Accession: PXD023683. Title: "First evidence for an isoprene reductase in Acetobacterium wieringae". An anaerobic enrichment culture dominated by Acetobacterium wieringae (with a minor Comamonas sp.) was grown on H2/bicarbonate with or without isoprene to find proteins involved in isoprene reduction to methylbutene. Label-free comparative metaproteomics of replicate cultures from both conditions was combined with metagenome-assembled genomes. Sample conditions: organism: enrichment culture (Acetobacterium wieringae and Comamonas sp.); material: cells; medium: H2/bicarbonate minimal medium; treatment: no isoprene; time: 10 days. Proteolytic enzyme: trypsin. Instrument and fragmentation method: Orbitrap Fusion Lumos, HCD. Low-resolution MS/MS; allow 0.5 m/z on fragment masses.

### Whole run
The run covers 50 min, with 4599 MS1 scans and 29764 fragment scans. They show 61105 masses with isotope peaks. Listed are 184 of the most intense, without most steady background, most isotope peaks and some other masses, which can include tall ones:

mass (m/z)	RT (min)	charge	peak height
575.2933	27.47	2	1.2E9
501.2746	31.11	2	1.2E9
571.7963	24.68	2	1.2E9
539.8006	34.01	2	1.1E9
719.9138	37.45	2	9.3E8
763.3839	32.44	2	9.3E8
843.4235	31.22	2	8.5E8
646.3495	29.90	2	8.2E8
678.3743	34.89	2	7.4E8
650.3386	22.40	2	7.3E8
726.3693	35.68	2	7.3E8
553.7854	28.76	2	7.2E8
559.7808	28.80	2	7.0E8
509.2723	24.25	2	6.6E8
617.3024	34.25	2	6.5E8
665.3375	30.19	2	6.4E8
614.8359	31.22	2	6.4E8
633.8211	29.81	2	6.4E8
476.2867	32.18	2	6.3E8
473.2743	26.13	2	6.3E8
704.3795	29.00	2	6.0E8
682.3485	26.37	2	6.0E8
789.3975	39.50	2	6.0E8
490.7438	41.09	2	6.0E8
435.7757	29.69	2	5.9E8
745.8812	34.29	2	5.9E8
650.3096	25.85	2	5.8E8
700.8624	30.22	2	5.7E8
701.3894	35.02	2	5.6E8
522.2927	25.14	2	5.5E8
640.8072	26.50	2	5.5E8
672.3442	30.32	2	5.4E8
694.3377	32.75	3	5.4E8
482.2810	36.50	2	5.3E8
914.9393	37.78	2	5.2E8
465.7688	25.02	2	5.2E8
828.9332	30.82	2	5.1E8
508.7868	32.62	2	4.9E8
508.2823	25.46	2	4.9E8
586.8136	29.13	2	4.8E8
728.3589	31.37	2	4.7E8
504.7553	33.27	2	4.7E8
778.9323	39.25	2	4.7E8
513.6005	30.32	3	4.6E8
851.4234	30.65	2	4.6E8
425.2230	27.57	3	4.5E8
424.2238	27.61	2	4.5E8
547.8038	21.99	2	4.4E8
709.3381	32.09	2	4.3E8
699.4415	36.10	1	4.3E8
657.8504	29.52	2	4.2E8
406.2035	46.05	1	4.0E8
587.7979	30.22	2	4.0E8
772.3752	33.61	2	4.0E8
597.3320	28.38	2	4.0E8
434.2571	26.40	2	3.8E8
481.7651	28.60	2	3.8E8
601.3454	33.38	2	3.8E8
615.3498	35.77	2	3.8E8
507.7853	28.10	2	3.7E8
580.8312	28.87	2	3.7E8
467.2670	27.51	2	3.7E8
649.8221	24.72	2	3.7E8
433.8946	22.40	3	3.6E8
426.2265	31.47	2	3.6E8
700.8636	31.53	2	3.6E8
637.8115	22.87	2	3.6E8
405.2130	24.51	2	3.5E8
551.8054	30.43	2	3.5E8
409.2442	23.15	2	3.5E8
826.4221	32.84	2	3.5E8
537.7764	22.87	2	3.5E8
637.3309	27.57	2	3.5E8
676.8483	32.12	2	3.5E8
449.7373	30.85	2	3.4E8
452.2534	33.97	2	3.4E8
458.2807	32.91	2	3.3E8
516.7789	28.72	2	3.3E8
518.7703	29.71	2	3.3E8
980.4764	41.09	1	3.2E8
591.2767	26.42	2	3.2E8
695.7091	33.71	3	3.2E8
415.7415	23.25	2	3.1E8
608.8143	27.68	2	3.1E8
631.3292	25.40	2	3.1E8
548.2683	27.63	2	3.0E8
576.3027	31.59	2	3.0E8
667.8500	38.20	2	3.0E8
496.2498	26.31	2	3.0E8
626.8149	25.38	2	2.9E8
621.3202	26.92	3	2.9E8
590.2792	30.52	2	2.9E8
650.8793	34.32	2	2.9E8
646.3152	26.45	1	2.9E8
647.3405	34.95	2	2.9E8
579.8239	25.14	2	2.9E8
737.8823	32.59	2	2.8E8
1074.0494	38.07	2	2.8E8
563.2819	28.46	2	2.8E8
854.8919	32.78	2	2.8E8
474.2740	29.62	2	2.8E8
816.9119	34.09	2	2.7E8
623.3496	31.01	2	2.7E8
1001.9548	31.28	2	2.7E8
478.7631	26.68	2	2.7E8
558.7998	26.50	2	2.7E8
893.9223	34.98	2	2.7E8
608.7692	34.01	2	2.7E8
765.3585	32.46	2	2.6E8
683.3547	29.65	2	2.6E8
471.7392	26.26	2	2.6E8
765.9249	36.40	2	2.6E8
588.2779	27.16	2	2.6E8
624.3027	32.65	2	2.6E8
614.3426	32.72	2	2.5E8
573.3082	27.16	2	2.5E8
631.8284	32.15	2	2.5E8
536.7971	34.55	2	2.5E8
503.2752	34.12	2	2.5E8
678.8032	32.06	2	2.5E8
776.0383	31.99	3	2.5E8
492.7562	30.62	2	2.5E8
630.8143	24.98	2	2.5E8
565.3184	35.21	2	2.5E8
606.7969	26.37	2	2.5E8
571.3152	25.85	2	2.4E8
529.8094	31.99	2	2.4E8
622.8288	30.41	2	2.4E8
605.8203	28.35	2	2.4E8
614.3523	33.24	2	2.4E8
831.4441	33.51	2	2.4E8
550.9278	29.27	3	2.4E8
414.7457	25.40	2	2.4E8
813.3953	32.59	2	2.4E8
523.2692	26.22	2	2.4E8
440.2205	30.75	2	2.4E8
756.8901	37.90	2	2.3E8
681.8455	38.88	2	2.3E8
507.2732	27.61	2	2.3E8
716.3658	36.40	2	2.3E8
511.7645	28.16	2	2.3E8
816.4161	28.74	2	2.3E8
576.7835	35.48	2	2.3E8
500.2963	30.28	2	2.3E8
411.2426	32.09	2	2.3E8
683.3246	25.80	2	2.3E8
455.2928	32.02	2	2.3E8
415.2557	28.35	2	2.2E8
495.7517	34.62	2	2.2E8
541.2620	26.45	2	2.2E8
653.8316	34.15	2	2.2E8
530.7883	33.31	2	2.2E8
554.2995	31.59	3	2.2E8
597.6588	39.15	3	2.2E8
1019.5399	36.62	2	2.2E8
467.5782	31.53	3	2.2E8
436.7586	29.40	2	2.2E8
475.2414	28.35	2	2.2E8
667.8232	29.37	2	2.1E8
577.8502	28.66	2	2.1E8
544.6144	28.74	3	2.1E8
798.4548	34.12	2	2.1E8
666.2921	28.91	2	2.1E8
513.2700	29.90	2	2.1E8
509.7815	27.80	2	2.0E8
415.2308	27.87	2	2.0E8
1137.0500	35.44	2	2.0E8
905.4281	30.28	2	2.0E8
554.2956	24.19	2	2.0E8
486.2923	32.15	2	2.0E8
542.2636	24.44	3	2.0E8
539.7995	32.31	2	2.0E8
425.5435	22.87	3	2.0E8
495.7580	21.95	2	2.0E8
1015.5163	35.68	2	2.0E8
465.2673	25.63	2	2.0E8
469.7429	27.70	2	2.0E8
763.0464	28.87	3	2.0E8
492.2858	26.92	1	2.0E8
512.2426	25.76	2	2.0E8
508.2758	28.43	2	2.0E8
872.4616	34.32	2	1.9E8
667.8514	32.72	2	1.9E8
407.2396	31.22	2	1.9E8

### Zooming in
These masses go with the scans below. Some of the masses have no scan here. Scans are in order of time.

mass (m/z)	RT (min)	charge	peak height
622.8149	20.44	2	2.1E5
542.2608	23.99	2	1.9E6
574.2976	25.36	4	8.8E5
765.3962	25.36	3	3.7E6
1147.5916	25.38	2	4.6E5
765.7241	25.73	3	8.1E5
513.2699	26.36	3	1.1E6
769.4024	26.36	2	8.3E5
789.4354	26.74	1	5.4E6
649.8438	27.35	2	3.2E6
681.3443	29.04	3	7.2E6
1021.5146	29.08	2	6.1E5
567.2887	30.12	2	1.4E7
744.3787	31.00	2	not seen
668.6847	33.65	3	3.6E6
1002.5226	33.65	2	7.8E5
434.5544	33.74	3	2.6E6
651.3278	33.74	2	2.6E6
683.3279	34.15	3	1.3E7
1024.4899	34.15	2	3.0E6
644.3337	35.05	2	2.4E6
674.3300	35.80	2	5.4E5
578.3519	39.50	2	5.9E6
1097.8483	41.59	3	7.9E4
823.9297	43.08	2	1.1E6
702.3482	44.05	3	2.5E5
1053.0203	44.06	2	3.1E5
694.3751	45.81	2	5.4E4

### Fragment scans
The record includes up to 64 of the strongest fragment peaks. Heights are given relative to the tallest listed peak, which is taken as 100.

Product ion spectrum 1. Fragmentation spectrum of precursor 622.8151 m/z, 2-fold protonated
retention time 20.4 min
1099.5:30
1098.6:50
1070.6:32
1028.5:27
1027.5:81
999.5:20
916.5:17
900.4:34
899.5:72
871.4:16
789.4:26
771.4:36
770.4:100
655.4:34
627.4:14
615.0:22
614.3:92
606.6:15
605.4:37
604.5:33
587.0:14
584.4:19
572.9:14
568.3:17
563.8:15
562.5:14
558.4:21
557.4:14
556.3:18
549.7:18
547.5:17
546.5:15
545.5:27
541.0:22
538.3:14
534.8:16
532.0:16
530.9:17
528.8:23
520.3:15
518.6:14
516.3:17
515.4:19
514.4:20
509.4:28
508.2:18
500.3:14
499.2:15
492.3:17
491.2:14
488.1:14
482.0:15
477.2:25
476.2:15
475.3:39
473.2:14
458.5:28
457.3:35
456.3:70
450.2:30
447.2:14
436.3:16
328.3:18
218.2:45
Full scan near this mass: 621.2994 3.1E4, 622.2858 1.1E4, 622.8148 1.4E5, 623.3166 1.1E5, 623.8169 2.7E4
Putative IDs: {"RIADQADEQAK": "firm"}
Fragment matches: 770.4 [b7], 1027.5 [b9], 899.5 [b8], 456.3 [b4], 1098.6 [b10], 218.2 [y2], 475.3 [y4], 771.4 [b7 isotope], 900.4 [b8 isotope], 655.4 [b6], 1099.5 [b10 isotope], 1028.5 [b9 isotope], 789.4 [y7], 999.5 [a9], 584.4 [b5], 328.3 [y3-H2O or b6++], 476.2 [y4 isotope], 627.4 [a6]

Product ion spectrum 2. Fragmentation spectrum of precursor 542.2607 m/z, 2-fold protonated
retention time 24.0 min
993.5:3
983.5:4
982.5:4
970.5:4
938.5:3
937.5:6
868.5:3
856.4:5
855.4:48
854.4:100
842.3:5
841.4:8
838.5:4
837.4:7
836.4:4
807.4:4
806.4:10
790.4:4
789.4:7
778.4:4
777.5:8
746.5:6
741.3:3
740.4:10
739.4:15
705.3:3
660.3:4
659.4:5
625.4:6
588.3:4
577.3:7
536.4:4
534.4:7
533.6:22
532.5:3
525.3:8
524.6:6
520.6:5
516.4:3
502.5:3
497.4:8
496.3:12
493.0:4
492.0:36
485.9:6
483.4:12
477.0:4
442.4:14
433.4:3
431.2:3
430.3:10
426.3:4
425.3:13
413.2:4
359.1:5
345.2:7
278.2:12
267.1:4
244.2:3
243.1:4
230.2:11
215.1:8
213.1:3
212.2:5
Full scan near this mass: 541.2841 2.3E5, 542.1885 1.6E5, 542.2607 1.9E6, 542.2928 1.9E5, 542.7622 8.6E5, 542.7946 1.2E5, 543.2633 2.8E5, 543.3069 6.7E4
Putative IDs: {"TKDNEAFMK": "firm"}
Fragment matches: 854.4 [y7], 855.4 [y7 isotope], 492.0 [y8++], 533.6 [prec-H2O++], 739.4 [y6], 442.4 [b4-NH3], 425.3 [y3], 496.3 [y4], 278.2 [y2], 230.2 [b2], 806.4 [b7], 789.4 [b7-NH3], 837.4 [y7-NH3], 345.2 [b3], 625.4 [y5], 937.5 [b8], 659.4 [b6], 212.2 [b2-H2O], 982.5 [y8], 588.3 [b5], 807.4 [b7 isotope], 836.4 [y7-H2O], 838.5 [y7-NH3 isotope], 790.4 [b7-NH3 isotope], 426.3 [y3 isotope], 938.5 [b8 isotope]

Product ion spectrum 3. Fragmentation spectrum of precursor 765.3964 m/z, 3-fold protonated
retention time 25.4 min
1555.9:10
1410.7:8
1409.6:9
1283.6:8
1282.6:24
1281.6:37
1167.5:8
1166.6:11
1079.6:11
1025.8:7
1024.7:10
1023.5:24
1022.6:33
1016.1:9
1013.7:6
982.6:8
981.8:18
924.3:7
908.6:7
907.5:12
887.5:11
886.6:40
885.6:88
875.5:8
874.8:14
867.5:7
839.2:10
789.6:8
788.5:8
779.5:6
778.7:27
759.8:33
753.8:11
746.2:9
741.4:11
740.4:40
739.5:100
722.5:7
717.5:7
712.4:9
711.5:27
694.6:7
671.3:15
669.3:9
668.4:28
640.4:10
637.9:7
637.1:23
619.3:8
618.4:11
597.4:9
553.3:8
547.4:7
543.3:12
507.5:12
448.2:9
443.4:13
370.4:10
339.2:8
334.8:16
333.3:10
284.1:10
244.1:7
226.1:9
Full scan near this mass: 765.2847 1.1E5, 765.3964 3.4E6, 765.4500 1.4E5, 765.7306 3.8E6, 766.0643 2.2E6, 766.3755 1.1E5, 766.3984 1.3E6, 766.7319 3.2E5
Putative IDs: {"RPAGTNAAPADGSDKPAVAVDSVK": "firm"}
Fragment matches: 739.5 [b8], 885.6 [y9], 740.4 [b8 isotope], 886.6 [y9 isotope], 1281.6 [b14], 759.8 [prec-H2O+++], 1022.6 [b11], 668.4 [b7], 778.7 [y16++], 711.5 [a8], 1282.6 [b14 isotope], 1023.5 [b11 isotope], 637.1 [y13++], 981.8 [b21++], 334.8 [b7++], 874.8 [b19++], 443.4 [y9++], 507.5 [y10++], 907.5 [b10], 543.3 [y17+++], 1166.6 [b13], 753.8 [b16++], 618.4 [y6], 1079.6 [b12], 839.2 [b18++], 333.3 [y3], 640.4 [a7], 1555.9 [y16], 370.4 [b8++], 1016.1 [b22-H2O++], 1409.6 [b15], 597.4 [b6], 226.1 [a2], 448.2 [y4], 669.3 [b7 isotope], 1410.7 [b15 isotope], 788.5 [y8], 1167.5 [b13 isotope], 547.4 [y5], 694.6 [y14++], 867.5 [y9-H2O], 722.5 [b8-NH3], 924.3 [b20++], 908.6 [b10 isotope], 717.5 [y7], 1013.7 [y10]

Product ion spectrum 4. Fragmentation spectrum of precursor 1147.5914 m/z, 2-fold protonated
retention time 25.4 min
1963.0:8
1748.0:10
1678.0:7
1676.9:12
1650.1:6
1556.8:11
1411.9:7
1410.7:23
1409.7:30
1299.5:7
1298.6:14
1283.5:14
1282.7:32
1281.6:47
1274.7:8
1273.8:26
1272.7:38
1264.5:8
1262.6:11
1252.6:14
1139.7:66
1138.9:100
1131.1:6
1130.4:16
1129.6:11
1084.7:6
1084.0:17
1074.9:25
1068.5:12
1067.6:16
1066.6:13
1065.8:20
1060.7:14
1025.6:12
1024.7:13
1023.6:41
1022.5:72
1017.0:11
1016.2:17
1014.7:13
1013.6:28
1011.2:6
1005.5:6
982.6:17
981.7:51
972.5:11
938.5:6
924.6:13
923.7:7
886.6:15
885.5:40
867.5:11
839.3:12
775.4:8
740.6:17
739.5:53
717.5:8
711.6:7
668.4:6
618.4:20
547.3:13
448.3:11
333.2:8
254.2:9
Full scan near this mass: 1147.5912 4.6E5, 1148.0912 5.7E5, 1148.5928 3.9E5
Same neutral mass as scan 3, at another charge and at about the same time. The peaks in common include that scan's b21++, y3, y4, y5, y6, y7, y9 and y10.
Putative IDs: {"RPAGTNAAPADGSDKPAVAVDSVK": "firm"}
Fragment matches: 1138.9 [prec-H2O++], 1022.5 [b11], 739.5 [b8], 981.7 [b21++], 1281.6 [b14], 1023.6 [b11 isotope], 885.5 [y9], 1272.7 [y13], 1282.7 [b14 isotope], 1409.7 [b15], 1013.6 [y10], 1273.8 [y13 isotope], 1074.9 [b23++], 1410.7 [b15 isotope], 618.4 [y6], 740.6 [b8 isotope], 886.6 [y9 isotope], 1060.7 [y23-H2O++], 1014.7 [y10 isotope], 547.3 [y5], 1676.9 [b18], 867.5 [y9-H2O], 448.3 [y4], 1748.0 [b19], 254.2 [b2], 1264.5 [b14-NH3], 717.5 [y7], 333.2 [y3], 1678.0 [b18 isotope], 711.6 [a8], 668.4 [b7], 1005.5 [b11-NH3]

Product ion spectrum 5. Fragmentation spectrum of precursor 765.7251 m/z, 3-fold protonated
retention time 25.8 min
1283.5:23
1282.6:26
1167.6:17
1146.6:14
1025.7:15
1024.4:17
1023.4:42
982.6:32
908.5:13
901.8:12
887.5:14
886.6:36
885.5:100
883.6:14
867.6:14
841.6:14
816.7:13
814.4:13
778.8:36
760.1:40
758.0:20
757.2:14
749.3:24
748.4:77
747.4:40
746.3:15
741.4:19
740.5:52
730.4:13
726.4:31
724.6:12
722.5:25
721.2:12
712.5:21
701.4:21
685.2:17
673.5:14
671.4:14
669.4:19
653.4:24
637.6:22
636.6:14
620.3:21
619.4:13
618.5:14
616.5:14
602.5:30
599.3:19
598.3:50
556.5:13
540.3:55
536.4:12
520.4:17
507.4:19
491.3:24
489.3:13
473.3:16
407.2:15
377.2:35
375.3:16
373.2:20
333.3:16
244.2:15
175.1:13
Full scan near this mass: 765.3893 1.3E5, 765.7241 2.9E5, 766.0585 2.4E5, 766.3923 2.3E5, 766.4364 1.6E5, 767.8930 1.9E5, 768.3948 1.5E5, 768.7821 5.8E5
Relative to scan 4, the neutral mass is about 0.99 Da heavier. The peaks in common include scan 4's y3, y6 and y9.
Putative IDs: {"RPAGTN[Deamidated]AAPADGSDKPAVAVDSVK": "good"}
Fragment matches: 885.5 [y9], 740.5 [b8], 598.3 [b6], 1023.4 [b11], 760.1 [prec-H2O+++], 778.8 [y16++], 886.6 [y9 isotope], 1282.6 [b14], 722.5 [b8-H2O], 1283.5 [b14 isotope], 599.3 [b6 isotope], 507.4 [y10++], 741.4 [b8 isotope], 669.4 [b7], 1024.4 [b11 isotope], 1167.6 [b13], 333.3 [y3], 867.6 [y9-H2O], 618.5 [y6], 908.5 [b10]

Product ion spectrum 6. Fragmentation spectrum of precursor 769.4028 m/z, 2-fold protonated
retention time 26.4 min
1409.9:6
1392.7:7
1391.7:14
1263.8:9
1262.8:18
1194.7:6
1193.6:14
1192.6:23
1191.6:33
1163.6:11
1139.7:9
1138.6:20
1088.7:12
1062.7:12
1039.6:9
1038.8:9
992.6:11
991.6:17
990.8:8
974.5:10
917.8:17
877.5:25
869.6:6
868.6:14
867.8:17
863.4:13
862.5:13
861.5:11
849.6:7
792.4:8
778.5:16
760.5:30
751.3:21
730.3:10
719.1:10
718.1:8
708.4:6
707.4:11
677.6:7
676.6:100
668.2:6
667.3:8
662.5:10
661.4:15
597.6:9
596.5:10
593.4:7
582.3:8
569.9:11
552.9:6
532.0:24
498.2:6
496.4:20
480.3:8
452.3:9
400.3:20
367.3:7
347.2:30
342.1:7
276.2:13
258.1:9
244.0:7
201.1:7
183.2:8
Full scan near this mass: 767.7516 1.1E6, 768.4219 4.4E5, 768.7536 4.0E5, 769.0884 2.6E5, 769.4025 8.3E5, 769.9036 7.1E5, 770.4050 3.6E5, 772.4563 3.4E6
Putative IDs: {"AN[Deamidated]GRPPIAVNAEAEK": "firm"}
Fragment matches: 676.6 [y13++], 1191.6 [b12], 347.2 [y3], 877.5 [b9], 532.0 [b11++], 1192.6 [b12 isotope], 1138.6 [y11], 496.4 [b10++], 400.3 [b4], 1262.8 [b13], 991.6 [b10], 778.5 [b8], 661.4 [y6], 1391.7 [b14], 276.2 [y2], 1062.7 [b11], 707.4 [b7], 569.9 [y11++], 992.6 [b10 isotope], 1163.6 [a12], 974.5 [b10-NH3], 596.5 [b12++], 1139.7 [y11 isotope], 258.1 [y2-H2O], 1263.8 [b13 isotope], 480.3 [b5-NH3], 244.0 [b3], 849.6 [a9], 1392.7 [b14 isotope], 708.4 [b7 isotope]

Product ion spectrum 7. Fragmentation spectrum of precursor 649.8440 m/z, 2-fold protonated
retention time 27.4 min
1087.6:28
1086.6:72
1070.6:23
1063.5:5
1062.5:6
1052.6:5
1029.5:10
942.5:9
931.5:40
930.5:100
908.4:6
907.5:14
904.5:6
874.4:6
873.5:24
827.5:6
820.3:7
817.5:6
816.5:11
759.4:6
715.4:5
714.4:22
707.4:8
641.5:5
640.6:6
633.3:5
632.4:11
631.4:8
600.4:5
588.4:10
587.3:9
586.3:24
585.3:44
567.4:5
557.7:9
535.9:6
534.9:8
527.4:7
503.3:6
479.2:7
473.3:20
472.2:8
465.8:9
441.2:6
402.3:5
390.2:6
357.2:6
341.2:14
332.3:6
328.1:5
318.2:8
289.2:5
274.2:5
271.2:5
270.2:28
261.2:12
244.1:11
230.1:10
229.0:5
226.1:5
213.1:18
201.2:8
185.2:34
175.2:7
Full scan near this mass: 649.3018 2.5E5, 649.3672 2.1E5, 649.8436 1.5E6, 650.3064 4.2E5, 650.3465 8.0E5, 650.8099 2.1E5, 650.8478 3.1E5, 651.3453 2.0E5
Putative IDs: {"VIGVGGGGNN[Deamidated]AINR": "tentative", "VIGVGGGGN[Deamidated]NAINR": "tentative"}
The fragments leave the site open.
Fragment matches, assuming the first: 930.5 [y10], 1086.6 [y12], 931.5 [y10 isotope], 185.2 [a2], 1087.6 [y12 isotope], 270.2 [b3], 873.5 [y9], 473.3 [y4], 213.1 [b2], 341.2 [a4], 816.5 [y8], 1029.5 [y11], 588.4 [y5], 465.8 [y10++], 175.2 [y1], 759.4 [y7], 874.4 [y9 isotope], 817.5 [y8 isotope], 289.2 [y2], 402.3 [y3], 600.4 [y13++]

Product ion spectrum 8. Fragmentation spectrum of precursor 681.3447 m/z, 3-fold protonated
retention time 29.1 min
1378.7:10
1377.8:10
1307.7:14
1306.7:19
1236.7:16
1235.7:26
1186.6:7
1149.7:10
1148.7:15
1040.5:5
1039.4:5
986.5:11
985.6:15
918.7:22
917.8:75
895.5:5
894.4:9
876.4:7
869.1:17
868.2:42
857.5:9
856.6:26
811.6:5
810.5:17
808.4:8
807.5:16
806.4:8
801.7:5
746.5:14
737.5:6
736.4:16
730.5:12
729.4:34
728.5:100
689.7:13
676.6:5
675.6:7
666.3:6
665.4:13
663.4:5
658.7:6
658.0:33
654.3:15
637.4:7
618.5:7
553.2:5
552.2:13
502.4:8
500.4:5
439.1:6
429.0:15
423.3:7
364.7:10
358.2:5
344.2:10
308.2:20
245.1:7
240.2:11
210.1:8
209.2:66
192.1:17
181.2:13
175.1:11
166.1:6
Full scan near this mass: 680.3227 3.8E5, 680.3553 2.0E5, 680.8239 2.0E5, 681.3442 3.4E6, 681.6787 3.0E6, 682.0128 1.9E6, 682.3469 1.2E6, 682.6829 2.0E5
Putative IDs: {"AHVDELAASYEKPEEVVR": "firm"}
Fragment matches: 728.5 [y6], 917.8 [y16++], 209.2 [b2], 868.2 [y15++], 729.4 [y6 isotope], 658.0 [b12++], 1235.7 [y10], 856.6 [y7], 308.2 [b3], 1306.7 [y11], 810.5 [y14++], 736.4 [b7], 807.5 [b8], 1236.7 [y10 isotope], 985.6 [y8], 654.3 [y11++], 1148.7 [y9], 429.0 [y7++], 1307.7 [y11 isotope], 552.2 [b5], 181.2 [a2], 689.7 [y12++], 665.4 [b6], 986.5 [y8 isotope], 175.1 [y1], 1378.7 [y12 isotope], 1377.8 [y12], 364.7 [y6++], 1149.7 [y9 isotope], 857.5 [y7 isotope], 894.4 [b9], 808.4 [b8 isotope], 502.4 [y4], 1186.6 [b11], 618.5 [y10++], 675.6 [prec-H2O+++], 637.4 [a6], 423.3 [b4], 737.5 [b7 isotope], 666.3 [b6 isotope], 895.5 [b9 isotope], 553.2 [b5 isotope]

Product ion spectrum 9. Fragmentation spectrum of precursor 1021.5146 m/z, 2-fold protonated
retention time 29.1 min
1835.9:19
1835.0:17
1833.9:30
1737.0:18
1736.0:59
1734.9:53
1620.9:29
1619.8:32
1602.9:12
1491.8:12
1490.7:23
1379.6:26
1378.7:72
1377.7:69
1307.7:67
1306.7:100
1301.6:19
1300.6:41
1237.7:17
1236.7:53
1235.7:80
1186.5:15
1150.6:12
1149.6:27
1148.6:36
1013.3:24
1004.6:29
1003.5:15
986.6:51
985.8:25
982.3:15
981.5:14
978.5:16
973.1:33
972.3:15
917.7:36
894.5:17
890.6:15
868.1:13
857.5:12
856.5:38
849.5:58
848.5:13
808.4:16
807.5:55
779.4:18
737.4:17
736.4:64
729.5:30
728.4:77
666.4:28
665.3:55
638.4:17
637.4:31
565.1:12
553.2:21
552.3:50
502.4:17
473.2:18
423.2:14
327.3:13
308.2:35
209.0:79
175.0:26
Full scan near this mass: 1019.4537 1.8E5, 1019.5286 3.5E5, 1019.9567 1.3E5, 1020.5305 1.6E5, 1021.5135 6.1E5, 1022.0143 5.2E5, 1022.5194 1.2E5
The same neutral mass as scan 8, in a different charge state and at about the same time. The peaks in common include that scan's y6, y7, y9, y10, y11, y12, y15++ and y16++.
Putative IDs: {"AHVDELAASYEKPEEVVR": "firm"}
Fragment matches: 1306.7 [y11], 1235.7 [y10], 209.0 [b2], 728.4 [y6], 1378.7 [y12 isotope], 1377.7 [y12], 1307.7 [y11 isotope], 736.4 [b7], 1736.0 [y15 isotope], 665.3 [b6], 807.5 [b8], 1236.7 [y10 isotope], 1734.9 [y15], 552.3 [b5], 856.5 [y7], 917.7 [y16++], 1148.6 [y9], 308.2 [b3], 1619.8 [y14], 637.4 [a6], 729.5 [y6 isotope], 1833.9 [y16], 1620.9 [y14 isotope], 666.4 [b6 isotope], 1149.6 [y9 isotope], 175.0 [y1], 985.8 [y8 or y17++], 1013.3 [prec-NH3++], 1490.7 [y13], 553.2 [b5 isotope], 779.4 [a8], 1835.0 [y16 isotope], 502.4 [y4], 894.5 [b9], 737.4 [b7 isotope], 808.4 [b8 isotope], 1186.5 [b11], 423.2 [b4], 868.1 [y15++], 1491.8 [y13 isotope], 857.5 [y7 isotope], 1602.9 [y14-NH3]

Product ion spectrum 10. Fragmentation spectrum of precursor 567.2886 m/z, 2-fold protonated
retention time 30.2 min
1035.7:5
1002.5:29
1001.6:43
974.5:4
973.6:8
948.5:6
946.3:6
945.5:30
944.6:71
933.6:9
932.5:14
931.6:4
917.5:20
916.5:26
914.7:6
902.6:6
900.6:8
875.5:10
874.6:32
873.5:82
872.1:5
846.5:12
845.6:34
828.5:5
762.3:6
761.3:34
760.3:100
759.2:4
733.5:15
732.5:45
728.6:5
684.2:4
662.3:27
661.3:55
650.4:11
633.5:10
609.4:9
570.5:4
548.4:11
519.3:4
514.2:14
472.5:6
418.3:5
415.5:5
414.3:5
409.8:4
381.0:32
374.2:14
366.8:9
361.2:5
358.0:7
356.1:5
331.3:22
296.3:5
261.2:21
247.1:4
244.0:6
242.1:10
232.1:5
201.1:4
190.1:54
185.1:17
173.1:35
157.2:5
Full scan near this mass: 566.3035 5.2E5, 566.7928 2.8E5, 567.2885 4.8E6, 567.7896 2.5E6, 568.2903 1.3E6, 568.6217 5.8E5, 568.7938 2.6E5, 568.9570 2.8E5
Putative IDs: {"RGDGQFVLAGN": "firm"}
Fragment matches: 760.3 [b7], 873.5 [b8], 944.6 [b9], 661.3 [b6], 190.1 [y2], 1001.6 [b10], 173.1 [y2-NH3], 761.3 [b7 isotope], 381.0 [b7++], 874.6 [b8 isotope], 945.5 [b9 isotope], 1002.5 [b10 isotope], 662.3 [b6 isotope], 916.5 [a9], 331.3 [b6++], 261.2 [y3], 374.2 [y4], 514.2 [b5], 973.6 [a10], 244.0 [y3-NH3], 902.6 [y9-H2O], 356.1 [y4-H2O]

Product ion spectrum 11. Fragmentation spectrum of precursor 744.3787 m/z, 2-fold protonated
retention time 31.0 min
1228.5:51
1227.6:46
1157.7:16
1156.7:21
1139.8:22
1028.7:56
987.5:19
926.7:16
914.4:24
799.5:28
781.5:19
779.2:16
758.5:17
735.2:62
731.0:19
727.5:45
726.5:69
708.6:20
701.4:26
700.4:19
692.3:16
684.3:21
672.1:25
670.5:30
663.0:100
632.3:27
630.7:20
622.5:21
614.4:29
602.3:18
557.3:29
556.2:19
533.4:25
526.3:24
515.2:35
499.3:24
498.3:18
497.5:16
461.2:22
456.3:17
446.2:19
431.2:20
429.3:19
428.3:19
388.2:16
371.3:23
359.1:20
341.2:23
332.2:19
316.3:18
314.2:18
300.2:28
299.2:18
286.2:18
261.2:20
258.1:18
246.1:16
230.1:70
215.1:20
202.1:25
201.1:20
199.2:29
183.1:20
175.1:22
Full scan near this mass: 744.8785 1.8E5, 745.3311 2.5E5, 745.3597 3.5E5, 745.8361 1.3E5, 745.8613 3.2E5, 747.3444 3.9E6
Putative IDs: {"YPAQNDELTPALR": "firm"}
Fragment matches: 663.0 [y12++], 735.2 [prec-H2O++], 1028.7 [y9], 1227.6 [y11], 515.2 [y9++], 670.5 [y6], 557.3 [y5 or b5-NH3], 614.4 [y11++], 799.5 [y7], 914.4 [y8 or b8-NH3], 341.2 [y3-H2O], 175.1 [y1], 1156.7 [y10], 261.2 [b2], 359.1 [y3], 556.2 [b5-H2O], 781.5 [y7-H2O], 332.2 [b3], 314.2 [b3-H2O], 456.3 [y4], 1157.7 [y10 isotope]

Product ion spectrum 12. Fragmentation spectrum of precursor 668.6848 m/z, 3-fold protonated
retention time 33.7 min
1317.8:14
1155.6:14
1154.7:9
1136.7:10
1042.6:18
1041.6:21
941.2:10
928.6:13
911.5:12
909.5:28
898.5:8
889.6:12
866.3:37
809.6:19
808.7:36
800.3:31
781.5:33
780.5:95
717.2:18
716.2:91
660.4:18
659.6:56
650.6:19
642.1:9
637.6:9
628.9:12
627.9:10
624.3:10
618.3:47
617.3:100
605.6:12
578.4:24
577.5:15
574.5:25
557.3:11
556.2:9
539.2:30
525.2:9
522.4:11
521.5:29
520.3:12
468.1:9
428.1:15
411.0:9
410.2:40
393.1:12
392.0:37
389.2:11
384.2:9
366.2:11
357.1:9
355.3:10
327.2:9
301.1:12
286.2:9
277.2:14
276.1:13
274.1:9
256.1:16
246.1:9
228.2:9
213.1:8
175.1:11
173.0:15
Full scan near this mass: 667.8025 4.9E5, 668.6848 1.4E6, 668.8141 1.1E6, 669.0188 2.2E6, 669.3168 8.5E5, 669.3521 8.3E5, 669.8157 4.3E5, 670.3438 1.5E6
Putative IDs: {"DGTDGQLYILQARPETVK": "firm"}
Fragment matches: 716.2 [y12++], 659.6 [y11++], 866.3 [y15++], 808.7 [y14++], 800.3 [y7], 539.2 [b10++], 521.5 [y9++], 1041.6 [y9], 256.1 [b3-H2O], 173.0 [b2], 428.1 [b5-H2O], 1317.8 [y11], 928.6 [y8], 911.5 [y8-NH3], 389.2 [b4], 557.3 [b6-NH3], 274.1 [b3], 246.1 [y2 or a3], 228.2 [y2-H2O], 556.2 [b6-H2O or y5-NH3], 1154.7 [y10]

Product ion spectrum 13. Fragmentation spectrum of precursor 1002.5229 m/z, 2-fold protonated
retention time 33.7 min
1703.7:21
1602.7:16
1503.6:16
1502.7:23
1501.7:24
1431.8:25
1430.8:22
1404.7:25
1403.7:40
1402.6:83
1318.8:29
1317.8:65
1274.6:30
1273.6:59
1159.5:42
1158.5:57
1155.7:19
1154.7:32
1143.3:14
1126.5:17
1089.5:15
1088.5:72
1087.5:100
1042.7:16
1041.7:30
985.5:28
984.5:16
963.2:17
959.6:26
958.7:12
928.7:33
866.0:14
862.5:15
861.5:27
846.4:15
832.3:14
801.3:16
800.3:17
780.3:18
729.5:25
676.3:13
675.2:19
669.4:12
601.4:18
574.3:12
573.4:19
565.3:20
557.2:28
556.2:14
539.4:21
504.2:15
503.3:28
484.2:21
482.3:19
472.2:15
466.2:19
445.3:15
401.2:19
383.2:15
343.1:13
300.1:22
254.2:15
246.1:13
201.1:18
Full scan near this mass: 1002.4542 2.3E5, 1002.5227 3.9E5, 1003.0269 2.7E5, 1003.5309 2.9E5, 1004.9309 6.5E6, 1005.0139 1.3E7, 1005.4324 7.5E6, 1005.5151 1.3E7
Same neutral mass as scan 12, at another charge and at about the same time. Shared peaks include scan 12's y7, y8, y9, y10, y11 and y15++.
Putative IDs: {"DGTDGQLYILQARPETVK": "firm"}
Fragment matches: 1317.8 [y11], 928.7 [y8], 1154.7 [y10], 1041.7 [y9], 1318.8 [y11 isotope], 557.2 [b6-NH3], 1431.8 [b13], 729.5 [y6], 1430.8 [y12], 1155.7 [y10 isotope], 573.4 [y5], 800.3 [y7], 1042.7 [y9 isotope], 556.2 [b6-H2O], 832.3 [b8-H2O], 866.0 [y15++], 246.1 [a3 or y2], 669.4 [b7-H2O], 574.3 [b6]

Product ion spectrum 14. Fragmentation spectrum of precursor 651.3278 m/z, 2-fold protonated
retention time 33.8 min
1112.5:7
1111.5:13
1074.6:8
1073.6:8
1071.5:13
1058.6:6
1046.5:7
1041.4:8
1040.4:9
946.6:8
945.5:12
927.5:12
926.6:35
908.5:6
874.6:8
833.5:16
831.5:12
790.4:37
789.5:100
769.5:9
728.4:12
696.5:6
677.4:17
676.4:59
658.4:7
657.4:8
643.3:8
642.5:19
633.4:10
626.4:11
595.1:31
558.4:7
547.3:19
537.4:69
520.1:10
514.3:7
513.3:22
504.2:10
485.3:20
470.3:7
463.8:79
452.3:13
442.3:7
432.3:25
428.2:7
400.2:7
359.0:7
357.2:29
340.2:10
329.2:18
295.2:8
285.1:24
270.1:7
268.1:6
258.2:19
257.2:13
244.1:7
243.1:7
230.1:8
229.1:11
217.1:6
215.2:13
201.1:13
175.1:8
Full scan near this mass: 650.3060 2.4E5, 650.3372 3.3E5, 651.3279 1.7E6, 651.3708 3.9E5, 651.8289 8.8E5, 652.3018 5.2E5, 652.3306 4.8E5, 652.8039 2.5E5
Putative IDs: {"IDFHLEDSLGR": "firm"}
Fragment matches: 789.5 [y7], 463.8 [y8++], 537.4 [y9++], 676.4 [y6], 790.4 [y7 isotope], 926.6 [y8], 595.1 [y10++], 432.3 [y4], 513.3 [b4], 485.3 [a4], 642.5 [prec-H2O++], 547.3 [y5], 677.4 [y6 isotope], 215.2 [y2-NH3], 201.1 [a2], 927.5 [y8 isotope], 626.4 [b5], 229.1 [b2], 175.1 [y1], 1073.6 [y9], 514.3 [b4 isotope], 908.5 [y8-H2O]

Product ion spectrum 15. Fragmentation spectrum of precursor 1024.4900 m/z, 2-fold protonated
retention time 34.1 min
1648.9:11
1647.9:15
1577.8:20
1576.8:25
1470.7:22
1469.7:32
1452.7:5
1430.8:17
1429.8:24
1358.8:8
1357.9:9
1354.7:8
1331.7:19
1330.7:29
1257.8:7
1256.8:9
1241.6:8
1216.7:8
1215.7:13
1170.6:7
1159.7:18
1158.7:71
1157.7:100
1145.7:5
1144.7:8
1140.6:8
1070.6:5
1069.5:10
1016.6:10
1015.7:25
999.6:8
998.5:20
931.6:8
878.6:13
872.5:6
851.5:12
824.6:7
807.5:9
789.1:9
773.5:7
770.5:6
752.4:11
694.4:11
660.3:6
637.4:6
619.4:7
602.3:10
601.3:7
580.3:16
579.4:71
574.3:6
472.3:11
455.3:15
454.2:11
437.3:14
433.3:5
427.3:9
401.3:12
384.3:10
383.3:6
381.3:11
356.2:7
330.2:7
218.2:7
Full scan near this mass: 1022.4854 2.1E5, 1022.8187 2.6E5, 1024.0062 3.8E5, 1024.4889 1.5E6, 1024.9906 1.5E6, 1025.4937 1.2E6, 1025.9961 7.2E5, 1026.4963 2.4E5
Putative IDs: {"TGGNAAFVDAEHALDPTYAK": "firm"}
Fragment matches: 579.4 [y5], 1469.7 [b15], 1330.7 [y12], 1576.8 [y14], 1429.8 [y13], 1470.7 [b15 isotope], 998.5 [y9-NH3], 1577.8 [y14 isotope], 1331.7 [y12 isotope], 1430.8 [y13 isotope], 580.3 [y5 isotope], 1647.9 [y15], 455.3 [b6-NH3], 878.6 [y8], 1215.7 [y11], 401.3 [b5], 1648.9 [y15 isotope], 472.3 [b6], 454.2 [b6-H2O], 694.4 [y6], 381.3 [y3], 384.3 [b5-NH3], 602.3 [b7-NH3], 807.5 [y7], 789.1 [y14++], 1241.6 [b13], 999.6 [y9-NH3 isotope], 1216.7 [y11 isotope], 1354.7 [b14], 1144.7 [y10], 330.2 [b4], 824.6 [y15++], 601.3 [b7-H2O], 1170.6 [b12], 619.4 [b7], 218.2 [y2], 383.3 [b5-H2O], 1145.7 [y10 isotope], 1452.7 [b15-NH3]

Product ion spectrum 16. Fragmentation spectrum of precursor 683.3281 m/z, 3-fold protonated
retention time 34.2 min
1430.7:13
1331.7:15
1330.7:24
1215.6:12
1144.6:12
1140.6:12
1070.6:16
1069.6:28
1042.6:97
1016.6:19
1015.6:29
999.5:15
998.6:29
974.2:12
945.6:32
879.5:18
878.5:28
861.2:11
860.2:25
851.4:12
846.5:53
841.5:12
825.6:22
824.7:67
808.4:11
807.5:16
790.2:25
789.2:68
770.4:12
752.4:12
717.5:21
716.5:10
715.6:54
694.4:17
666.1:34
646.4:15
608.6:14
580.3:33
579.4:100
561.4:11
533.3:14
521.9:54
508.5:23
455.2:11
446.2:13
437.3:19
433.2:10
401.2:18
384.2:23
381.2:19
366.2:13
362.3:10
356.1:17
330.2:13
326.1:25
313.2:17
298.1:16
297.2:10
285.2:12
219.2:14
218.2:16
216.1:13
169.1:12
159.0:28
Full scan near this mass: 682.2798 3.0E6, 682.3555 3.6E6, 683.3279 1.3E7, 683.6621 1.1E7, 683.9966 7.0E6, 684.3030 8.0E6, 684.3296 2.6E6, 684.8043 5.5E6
The same neutral mass as scan 15, at another charge and at about the same time. Shared peaks include that scan's y6, y7, y8, y10, y11, y12, y14++ and y15++.
Putative IDs: {"TGGNAAFVDAEHALDPTYAK": "firm"}
Fragment matches: 579.4 [y5], 789.2 [y14++], 824.7 [y15++], 715.6 [y13++], 666.1 [y12++], 580.3 [y5 isotope], 945.6 [y18++], 1015.6 [y9], 998.6 [y9-NH3], 159.0 [b2], 878.5 [y8], 860.2 [y16++], 1330.7 [y12], 508.5 [y9++ or b11-H2O++], 384.2 [b5-NH3], 381.2 [y3], 1016.6 [y9 isotope], 879.5 [y8 isotope], 401.2 [b5], 313.2 [b4-NH3], 694.4 [y6], 807.5 [y7], 218.2 [y2], 999.5 [y9-NH3 isotope], 1331.7 [y12 isotope], 608.6 [y11++], 216.1 [b3], 330.2 [b4], 1215.6 [y11], 974.2 [y19++], 1144.6 [y10], 561.4 [y5-H2O], 455.2 [b6-NH3], 808.4 [y7 isotope]

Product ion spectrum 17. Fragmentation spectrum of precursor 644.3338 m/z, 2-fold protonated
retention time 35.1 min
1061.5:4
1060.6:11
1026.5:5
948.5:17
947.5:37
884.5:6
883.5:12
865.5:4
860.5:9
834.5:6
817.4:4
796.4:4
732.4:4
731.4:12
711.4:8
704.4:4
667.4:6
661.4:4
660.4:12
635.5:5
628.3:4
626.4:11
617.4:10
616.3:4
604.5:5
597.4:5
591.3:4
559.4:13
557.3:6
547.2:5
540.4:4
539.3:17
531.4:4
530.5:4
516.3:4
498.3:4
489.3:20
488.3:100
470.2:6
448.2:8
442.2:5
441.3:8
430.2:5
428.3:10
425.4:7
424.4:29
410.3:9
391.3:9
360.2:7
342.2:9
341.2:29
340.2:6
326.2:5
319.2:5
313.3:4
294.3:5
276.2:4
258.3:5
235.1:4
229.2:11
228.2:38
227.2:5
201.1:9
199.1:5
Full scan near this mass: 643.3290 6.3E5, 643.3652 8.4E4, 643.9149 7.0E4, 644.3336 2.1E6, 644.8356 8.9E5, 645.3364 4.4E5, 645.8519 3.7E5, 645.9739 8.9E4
Putative IDs: {"[Carbamyl]-ALLSEATAPPM[Oxidation]K": "good"}
Fragment matches: 488.3 [y4], 228.2 [b2], 947.5 [y9], 341.2 [b3], 489.3 [y4 isotope], 539.3 [b5-H2O], 948.5 [y9 isotope], 559.4 [y5], 731.4 [y7], 660.4 [y6], 1060.6 [y10], 428.3 [b4], 860.5 [y8], 410.3 [b4-H2O], 391.3 [y3], 711.4 [b7-H2O], 557.3 [b5], 470.2 [y4-H2O], 294.3 [y2], 635.5 [prec-H2O++], 628.3 [b6], 732.4 [y7 isotope], 276.2 [y2-H2O], 1061.5 [y10 isotope], 313.3 [a3], 661.4 [y6 isotope]

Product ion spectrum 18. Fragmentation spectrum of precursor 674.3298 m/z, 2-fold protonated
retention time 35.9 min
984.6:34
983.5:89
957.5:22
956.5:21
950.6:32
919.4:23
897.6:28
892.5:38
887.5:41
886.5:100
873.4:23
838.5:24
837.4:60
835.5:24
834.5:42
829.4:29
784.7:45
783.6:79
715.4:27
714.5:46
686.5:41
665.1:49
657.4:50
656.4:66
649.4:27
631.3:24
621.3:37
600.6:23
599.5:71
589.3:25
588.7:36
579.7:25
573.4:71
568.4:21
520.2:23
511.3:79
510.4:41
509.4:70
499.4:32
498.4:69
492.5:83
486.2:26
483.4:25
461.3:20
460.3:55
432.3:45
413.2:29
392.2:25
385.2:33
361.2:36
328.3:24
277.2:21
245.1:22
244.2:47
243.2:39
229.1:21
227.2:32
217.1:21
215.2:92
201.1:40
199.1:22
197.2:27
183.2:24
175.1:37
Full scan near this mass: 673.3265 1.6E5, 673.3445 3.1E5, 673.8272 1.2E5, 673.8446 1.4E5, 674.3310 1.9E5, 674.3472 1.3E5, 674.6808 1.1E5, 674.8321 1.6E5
Putative IDs: {"GNPELTDFLGER": "good"}
Fragment matches: 511.3 [b5], 837.4 [y7], 665.1 [prec-H2O++], 175.1 [y1], 621.3 [y5], 361.2 [y3], 588.7 [y10++], 950.6 [y8], 483.4 [a5], 838.5 [y7 isotope]

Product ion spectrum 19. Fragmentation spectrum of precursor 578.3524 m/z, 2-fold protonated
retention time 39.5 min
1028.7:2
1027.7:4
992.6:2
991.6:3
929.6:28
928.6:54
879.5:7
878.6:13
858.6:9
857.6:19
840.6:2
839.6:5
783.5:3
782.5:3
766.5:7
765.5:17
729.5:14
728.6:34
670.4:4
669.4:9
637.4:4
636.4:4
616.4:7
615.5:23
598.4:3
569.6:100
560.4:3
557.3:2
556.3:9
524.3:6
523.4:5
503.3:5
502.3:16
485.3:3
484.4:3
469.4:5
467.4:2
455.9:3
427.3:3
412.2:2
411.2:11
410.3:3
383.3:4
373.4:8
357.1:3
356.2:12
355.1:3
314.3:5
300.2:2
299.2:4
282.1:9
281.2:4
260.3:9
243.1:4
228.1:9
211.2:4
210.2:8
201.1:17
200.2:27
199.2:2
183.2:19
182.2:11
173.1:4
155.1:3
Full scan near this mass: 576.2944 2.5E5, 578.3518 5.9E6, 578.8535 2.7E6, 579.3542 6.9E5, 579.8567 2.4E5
Putative IDs: {"QVAELIELIK": "firm"}
Fragment matches: 569.6 [prec-H2O++], 928.6 [y8], 728.6 [y6], 929.6 [y8 isotope], 200.2 [a2], 615.5 [y5], 857.6 [y7], 765.5 [b7-H2O], 502.3 [y4], 729.5 [y6 isotope], 878.6 [b8-H2O], 411.2 [b4-NH3], 260.3 [y2], 228.1 [b2], 282.1 [b3-NH3], 858.6 [y7 isotope], 210.2 [b2-H2O], 373.4 [y3], 616.4 [y5 isotope], 524.3 [b5-NH3], 503.3 [y4 isotope], 523.4 [b5-H2O], 839.6 [y7-H2O], 281.2 [b3-H2O], 299.2 [b3], 637.4 [b6-NH3], 1027.7 [y9], 636.4 [b6-H2O], 410.3 [b4-H2O], 991.6 [b9-H2O], 484.4 [y4-H2O], 598.4 [y5-NH3], 1028.7 [y9 isotope], 412.2 [b4-NH3 isotope]

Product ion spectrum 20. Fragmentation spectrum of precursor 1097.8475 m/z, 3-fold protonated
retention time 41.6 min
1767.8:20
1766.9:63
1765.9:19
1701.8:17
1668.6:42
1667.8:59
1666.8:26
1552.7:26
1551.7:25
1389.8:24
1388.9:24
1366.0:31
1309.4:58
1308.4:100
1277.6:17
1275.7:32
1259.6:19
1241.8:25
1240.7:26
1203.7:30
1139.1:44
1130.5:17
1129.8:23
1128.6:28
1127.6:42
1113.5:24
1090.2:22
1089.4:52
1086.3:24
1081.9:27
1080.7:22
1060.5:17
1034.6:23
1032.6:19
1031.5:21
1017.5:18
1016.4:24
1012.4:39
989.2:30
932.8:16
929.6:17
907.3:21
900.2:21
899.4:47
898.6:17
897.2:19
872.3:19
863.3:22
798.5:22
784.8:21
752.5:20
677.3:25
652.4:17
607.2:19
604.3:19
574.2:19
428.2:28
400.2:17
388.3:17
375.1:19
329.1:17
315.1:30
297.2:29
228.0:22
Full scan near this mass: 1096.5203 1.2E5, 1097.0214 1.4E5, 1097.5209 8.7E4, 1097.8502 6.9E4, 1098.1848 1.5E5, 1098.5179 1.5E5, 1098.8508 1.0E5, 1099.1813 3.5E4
Putative IDs: {"MNETSNPLEVGQQYSMELIDITHSGEGVGR": "good"}
Fragment matches: 1308.4 [y24++], 1089.4 [y20++], 899.4 [y9], 1127.6 [y11], 1012.4 [y10], 1128.6 [y11 isotope], 1240.7 [y12], 677.3 [b6], 1241.8 [y12 isotope], 1016.4 [b9], 228.0 [b2-H2O], 798.5 [y8 or y15-H2O++], 574.2 [y6], 375.1 [b3], 1259.6 [y23++], 1017.5 [b9 isotope], 388.3 [y4], 1060.5 [y19++], 932.8 [y17++]

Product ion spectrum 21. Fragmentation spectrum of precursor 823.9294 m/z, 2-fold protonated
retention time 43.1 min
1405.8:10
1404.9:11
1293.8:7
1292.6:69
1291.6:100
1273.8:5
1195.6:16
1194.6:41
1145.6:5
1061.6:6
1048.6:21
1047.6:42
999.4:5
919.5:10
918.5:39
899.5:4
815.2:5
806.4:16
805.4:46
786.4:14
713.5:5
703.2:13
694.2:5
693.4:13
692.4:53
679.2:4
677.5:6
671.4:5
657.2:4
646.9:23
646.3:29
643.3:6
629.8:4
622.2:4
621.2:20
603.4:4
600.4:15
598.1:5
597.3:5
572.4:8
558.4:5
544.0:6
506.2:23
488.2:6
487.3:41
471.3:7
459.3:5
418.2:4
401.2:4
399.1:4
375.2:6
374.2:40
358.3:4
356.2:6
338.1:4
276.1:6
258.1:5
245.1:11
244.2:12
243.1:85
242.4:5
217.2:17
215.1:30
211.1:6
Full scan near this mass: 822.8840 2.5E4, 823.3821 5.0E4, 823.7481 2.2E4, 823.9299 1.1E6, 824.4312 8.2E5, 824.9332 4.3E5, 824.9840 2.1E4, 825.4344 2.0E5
Putative IDs: {"LELPFELIADTEEK": "firm"}
Fragment matches: 1291.6 [y11], 243.1 [b2], 1292.6 [y11 isotope], 692.4 [y6], 805.4 [y7], 1047.6 [y9], 1194.6 [y10], 918.5 [y8], 215.1 [a2], 646.3 [y11++], 506.2 [y4], 1048.6 [y9 isotope], 621.2 [y5], 806.4 [y7 isotope], 1195.6 [y10 isotope], 600.4 [b5], 693.4 [y6 isotope], 703.2 [y12++], 1404.9 [y12], 1405.8 [y12 isotope], 919.5 [y8 isotope], 572.4 [a5], 356.2 [b3], 276.1 [y2], 1273.8 [y11-H2O], 815.2 [prec-H2O++], 258.1 [y2-H2O], 622.2 [y5 isotope], 603.4 [y5-H2O]

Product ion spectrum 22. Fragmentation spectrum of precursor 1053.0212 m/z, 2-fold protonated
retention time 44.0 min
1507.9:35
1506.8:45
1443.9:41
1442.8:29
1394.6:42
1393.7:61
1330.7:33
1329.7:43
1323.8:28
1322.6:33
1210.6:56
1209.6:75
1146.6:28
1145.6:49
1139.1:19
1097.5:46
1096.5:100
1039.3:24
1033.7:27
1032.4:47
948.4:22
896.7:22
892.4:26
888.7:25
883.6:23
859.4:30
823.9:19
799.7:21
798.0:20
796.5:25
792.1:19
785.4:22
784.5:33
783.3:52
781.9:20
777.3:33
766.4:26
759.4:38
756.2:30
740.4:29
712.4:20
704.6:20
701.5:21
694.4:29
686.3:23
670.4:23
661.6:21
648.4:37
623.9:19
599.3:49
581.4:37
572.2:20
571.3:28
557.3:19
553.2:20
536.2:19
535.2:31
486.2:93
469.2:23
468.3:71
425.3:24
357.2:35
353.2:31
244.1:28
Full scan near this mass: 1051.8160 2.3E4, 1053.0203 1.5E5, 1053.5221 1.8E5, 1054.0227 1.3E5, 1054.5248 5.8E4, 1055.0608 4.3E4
Putative IDs: {"ELQDIIAILGM[Oxidation]DELSDADK": "firm"}
Fragment matches: 1096.5 [y10], 486.2 [b4], 1209.6 [y11], 468.3 [b4-H2O], 1393.7 [y13], 1210.6 [y11 isotope], 783.3 [b7], 599.3 [b5], 1097.5 [y10 isotope], 1506.8 [y14], 1394.6 [y13 isotope], 581.4 [b5-H2O], 648.4 [y6], 1507.9 [y14 isotope], 1322.6 [y12], 784.5 [b7 isotope], 777.3 [y7], 535.2 [y5], 353.2 [b3-H2O], 694.4 [b6-H2O], 1323.8 [y12 isotope], 244.1 [y2-H2O], 571.3 [a5], 892.4 [y8], 766.4 [b7-NH3], 1039.3 [y9], 896.7 [b8], 712.4 [b6]

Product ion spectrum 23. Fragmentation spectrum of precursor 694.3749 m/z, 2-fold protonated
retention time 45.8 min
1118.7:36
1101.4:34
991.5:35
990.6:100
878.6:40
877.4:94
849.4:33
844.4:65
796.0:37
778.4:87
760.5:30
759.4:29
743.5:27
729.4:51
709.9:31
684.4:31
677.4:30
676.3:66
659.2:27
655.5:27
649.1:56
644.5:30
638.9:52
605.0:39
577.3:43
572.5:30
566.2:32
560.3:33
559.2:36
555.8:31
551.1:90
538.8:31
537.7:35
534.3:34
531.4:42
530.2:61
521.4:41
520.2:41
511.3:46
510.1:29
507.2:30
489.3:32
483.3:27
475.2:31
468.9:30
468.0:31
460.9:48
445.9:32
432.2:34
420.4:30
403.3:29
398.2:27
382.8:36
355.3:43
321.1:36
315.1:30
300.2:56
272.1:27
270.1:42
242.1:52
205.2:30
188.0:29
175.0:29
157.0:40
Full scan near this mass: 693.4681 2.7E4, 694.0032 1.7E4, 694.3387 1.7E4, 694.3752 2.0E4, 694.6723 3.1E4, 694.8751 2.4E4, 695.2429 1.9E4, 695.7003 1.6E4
Putative IDs: {"[Carbamyl]-IIQLVEEAQSSK": "good"}
Fragment matches: 990.6 [y9], 877.4 [y8], 778.4 [y7], 649.1 [y6], 242.1 [a2], 511.3 [b4], 270.1 [b2], 520.2 [y5], 878.6 [y8 isotope], 157.0 [b1], 1118.7 [y10], 321.1 [y3], 991.5 [y9 isotope], 398.2 [b3], 483.3 [a4]

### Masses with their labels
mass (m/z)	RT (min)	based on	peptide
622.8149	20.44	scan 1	RIADQADEQAK
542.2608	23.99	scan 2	TKDNEAFMK
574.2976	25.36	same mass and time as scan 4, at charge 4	RPAGTNAAPADGSDKPAVAVDSVK
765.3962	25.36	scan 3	RPAGTNAAPADGSDKPAVAVDSVK
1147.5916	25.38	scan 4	RPAGTNAAPADGSDKPAVAVDSVK
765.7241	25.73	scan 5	RPAGTN[Deamidated]AAPADGSDKPAVAVDSVK
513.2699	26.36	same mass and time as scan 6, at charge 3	AN[Deamidated]GRPPIAVNAEAEK
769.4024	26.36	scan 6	AN[Deamidated]GRPPIAVNAEAEK
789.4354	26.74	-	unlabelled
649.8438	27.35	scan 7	VIGVGGGGNN[Deamidated]AINR (site uncertain)
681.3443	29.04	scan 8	AHVDELAASYEKPEEVVR
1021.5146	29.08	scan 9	AHVDELAASYEKPEEVVR
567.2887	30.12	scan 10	RGDGQFVLAGN
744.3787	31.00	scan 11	YPAQNDELTPALR
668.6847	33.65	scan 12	DGTDGQLYILQARPETVK
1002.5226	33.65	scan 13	DGTDGQLYILQARPETVK
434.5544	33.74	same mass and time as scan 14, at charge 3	IDFHLEDSLGR
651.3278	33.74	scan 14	IDFHLEDSLGR
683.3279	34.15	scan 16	TGGNAAFVDAEHALDPTYAK
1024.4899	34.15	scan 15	TGGNAAFVDAEHALDPTYAK
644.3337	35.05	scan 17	[Carbamyl]-ALLSEATAPPM[Oxidation]K
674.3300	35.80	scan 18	GNPELTDFLGER
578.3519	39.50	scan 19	QVAELIELIK
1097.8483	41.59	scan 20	MNETSNPLEVGQQYSMELIDITHSGEGVGR
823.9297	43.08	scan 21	LELPFELIADTEEK
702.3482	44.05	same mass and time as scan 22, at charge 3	ELQDIIAILGM[Oxidation]DELSDADK
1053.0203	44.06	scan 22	ELQDIIAILGM[Oxidation]DELSDADK
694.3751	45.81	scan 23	[Carbamyl]-IIQLVEEAQSSK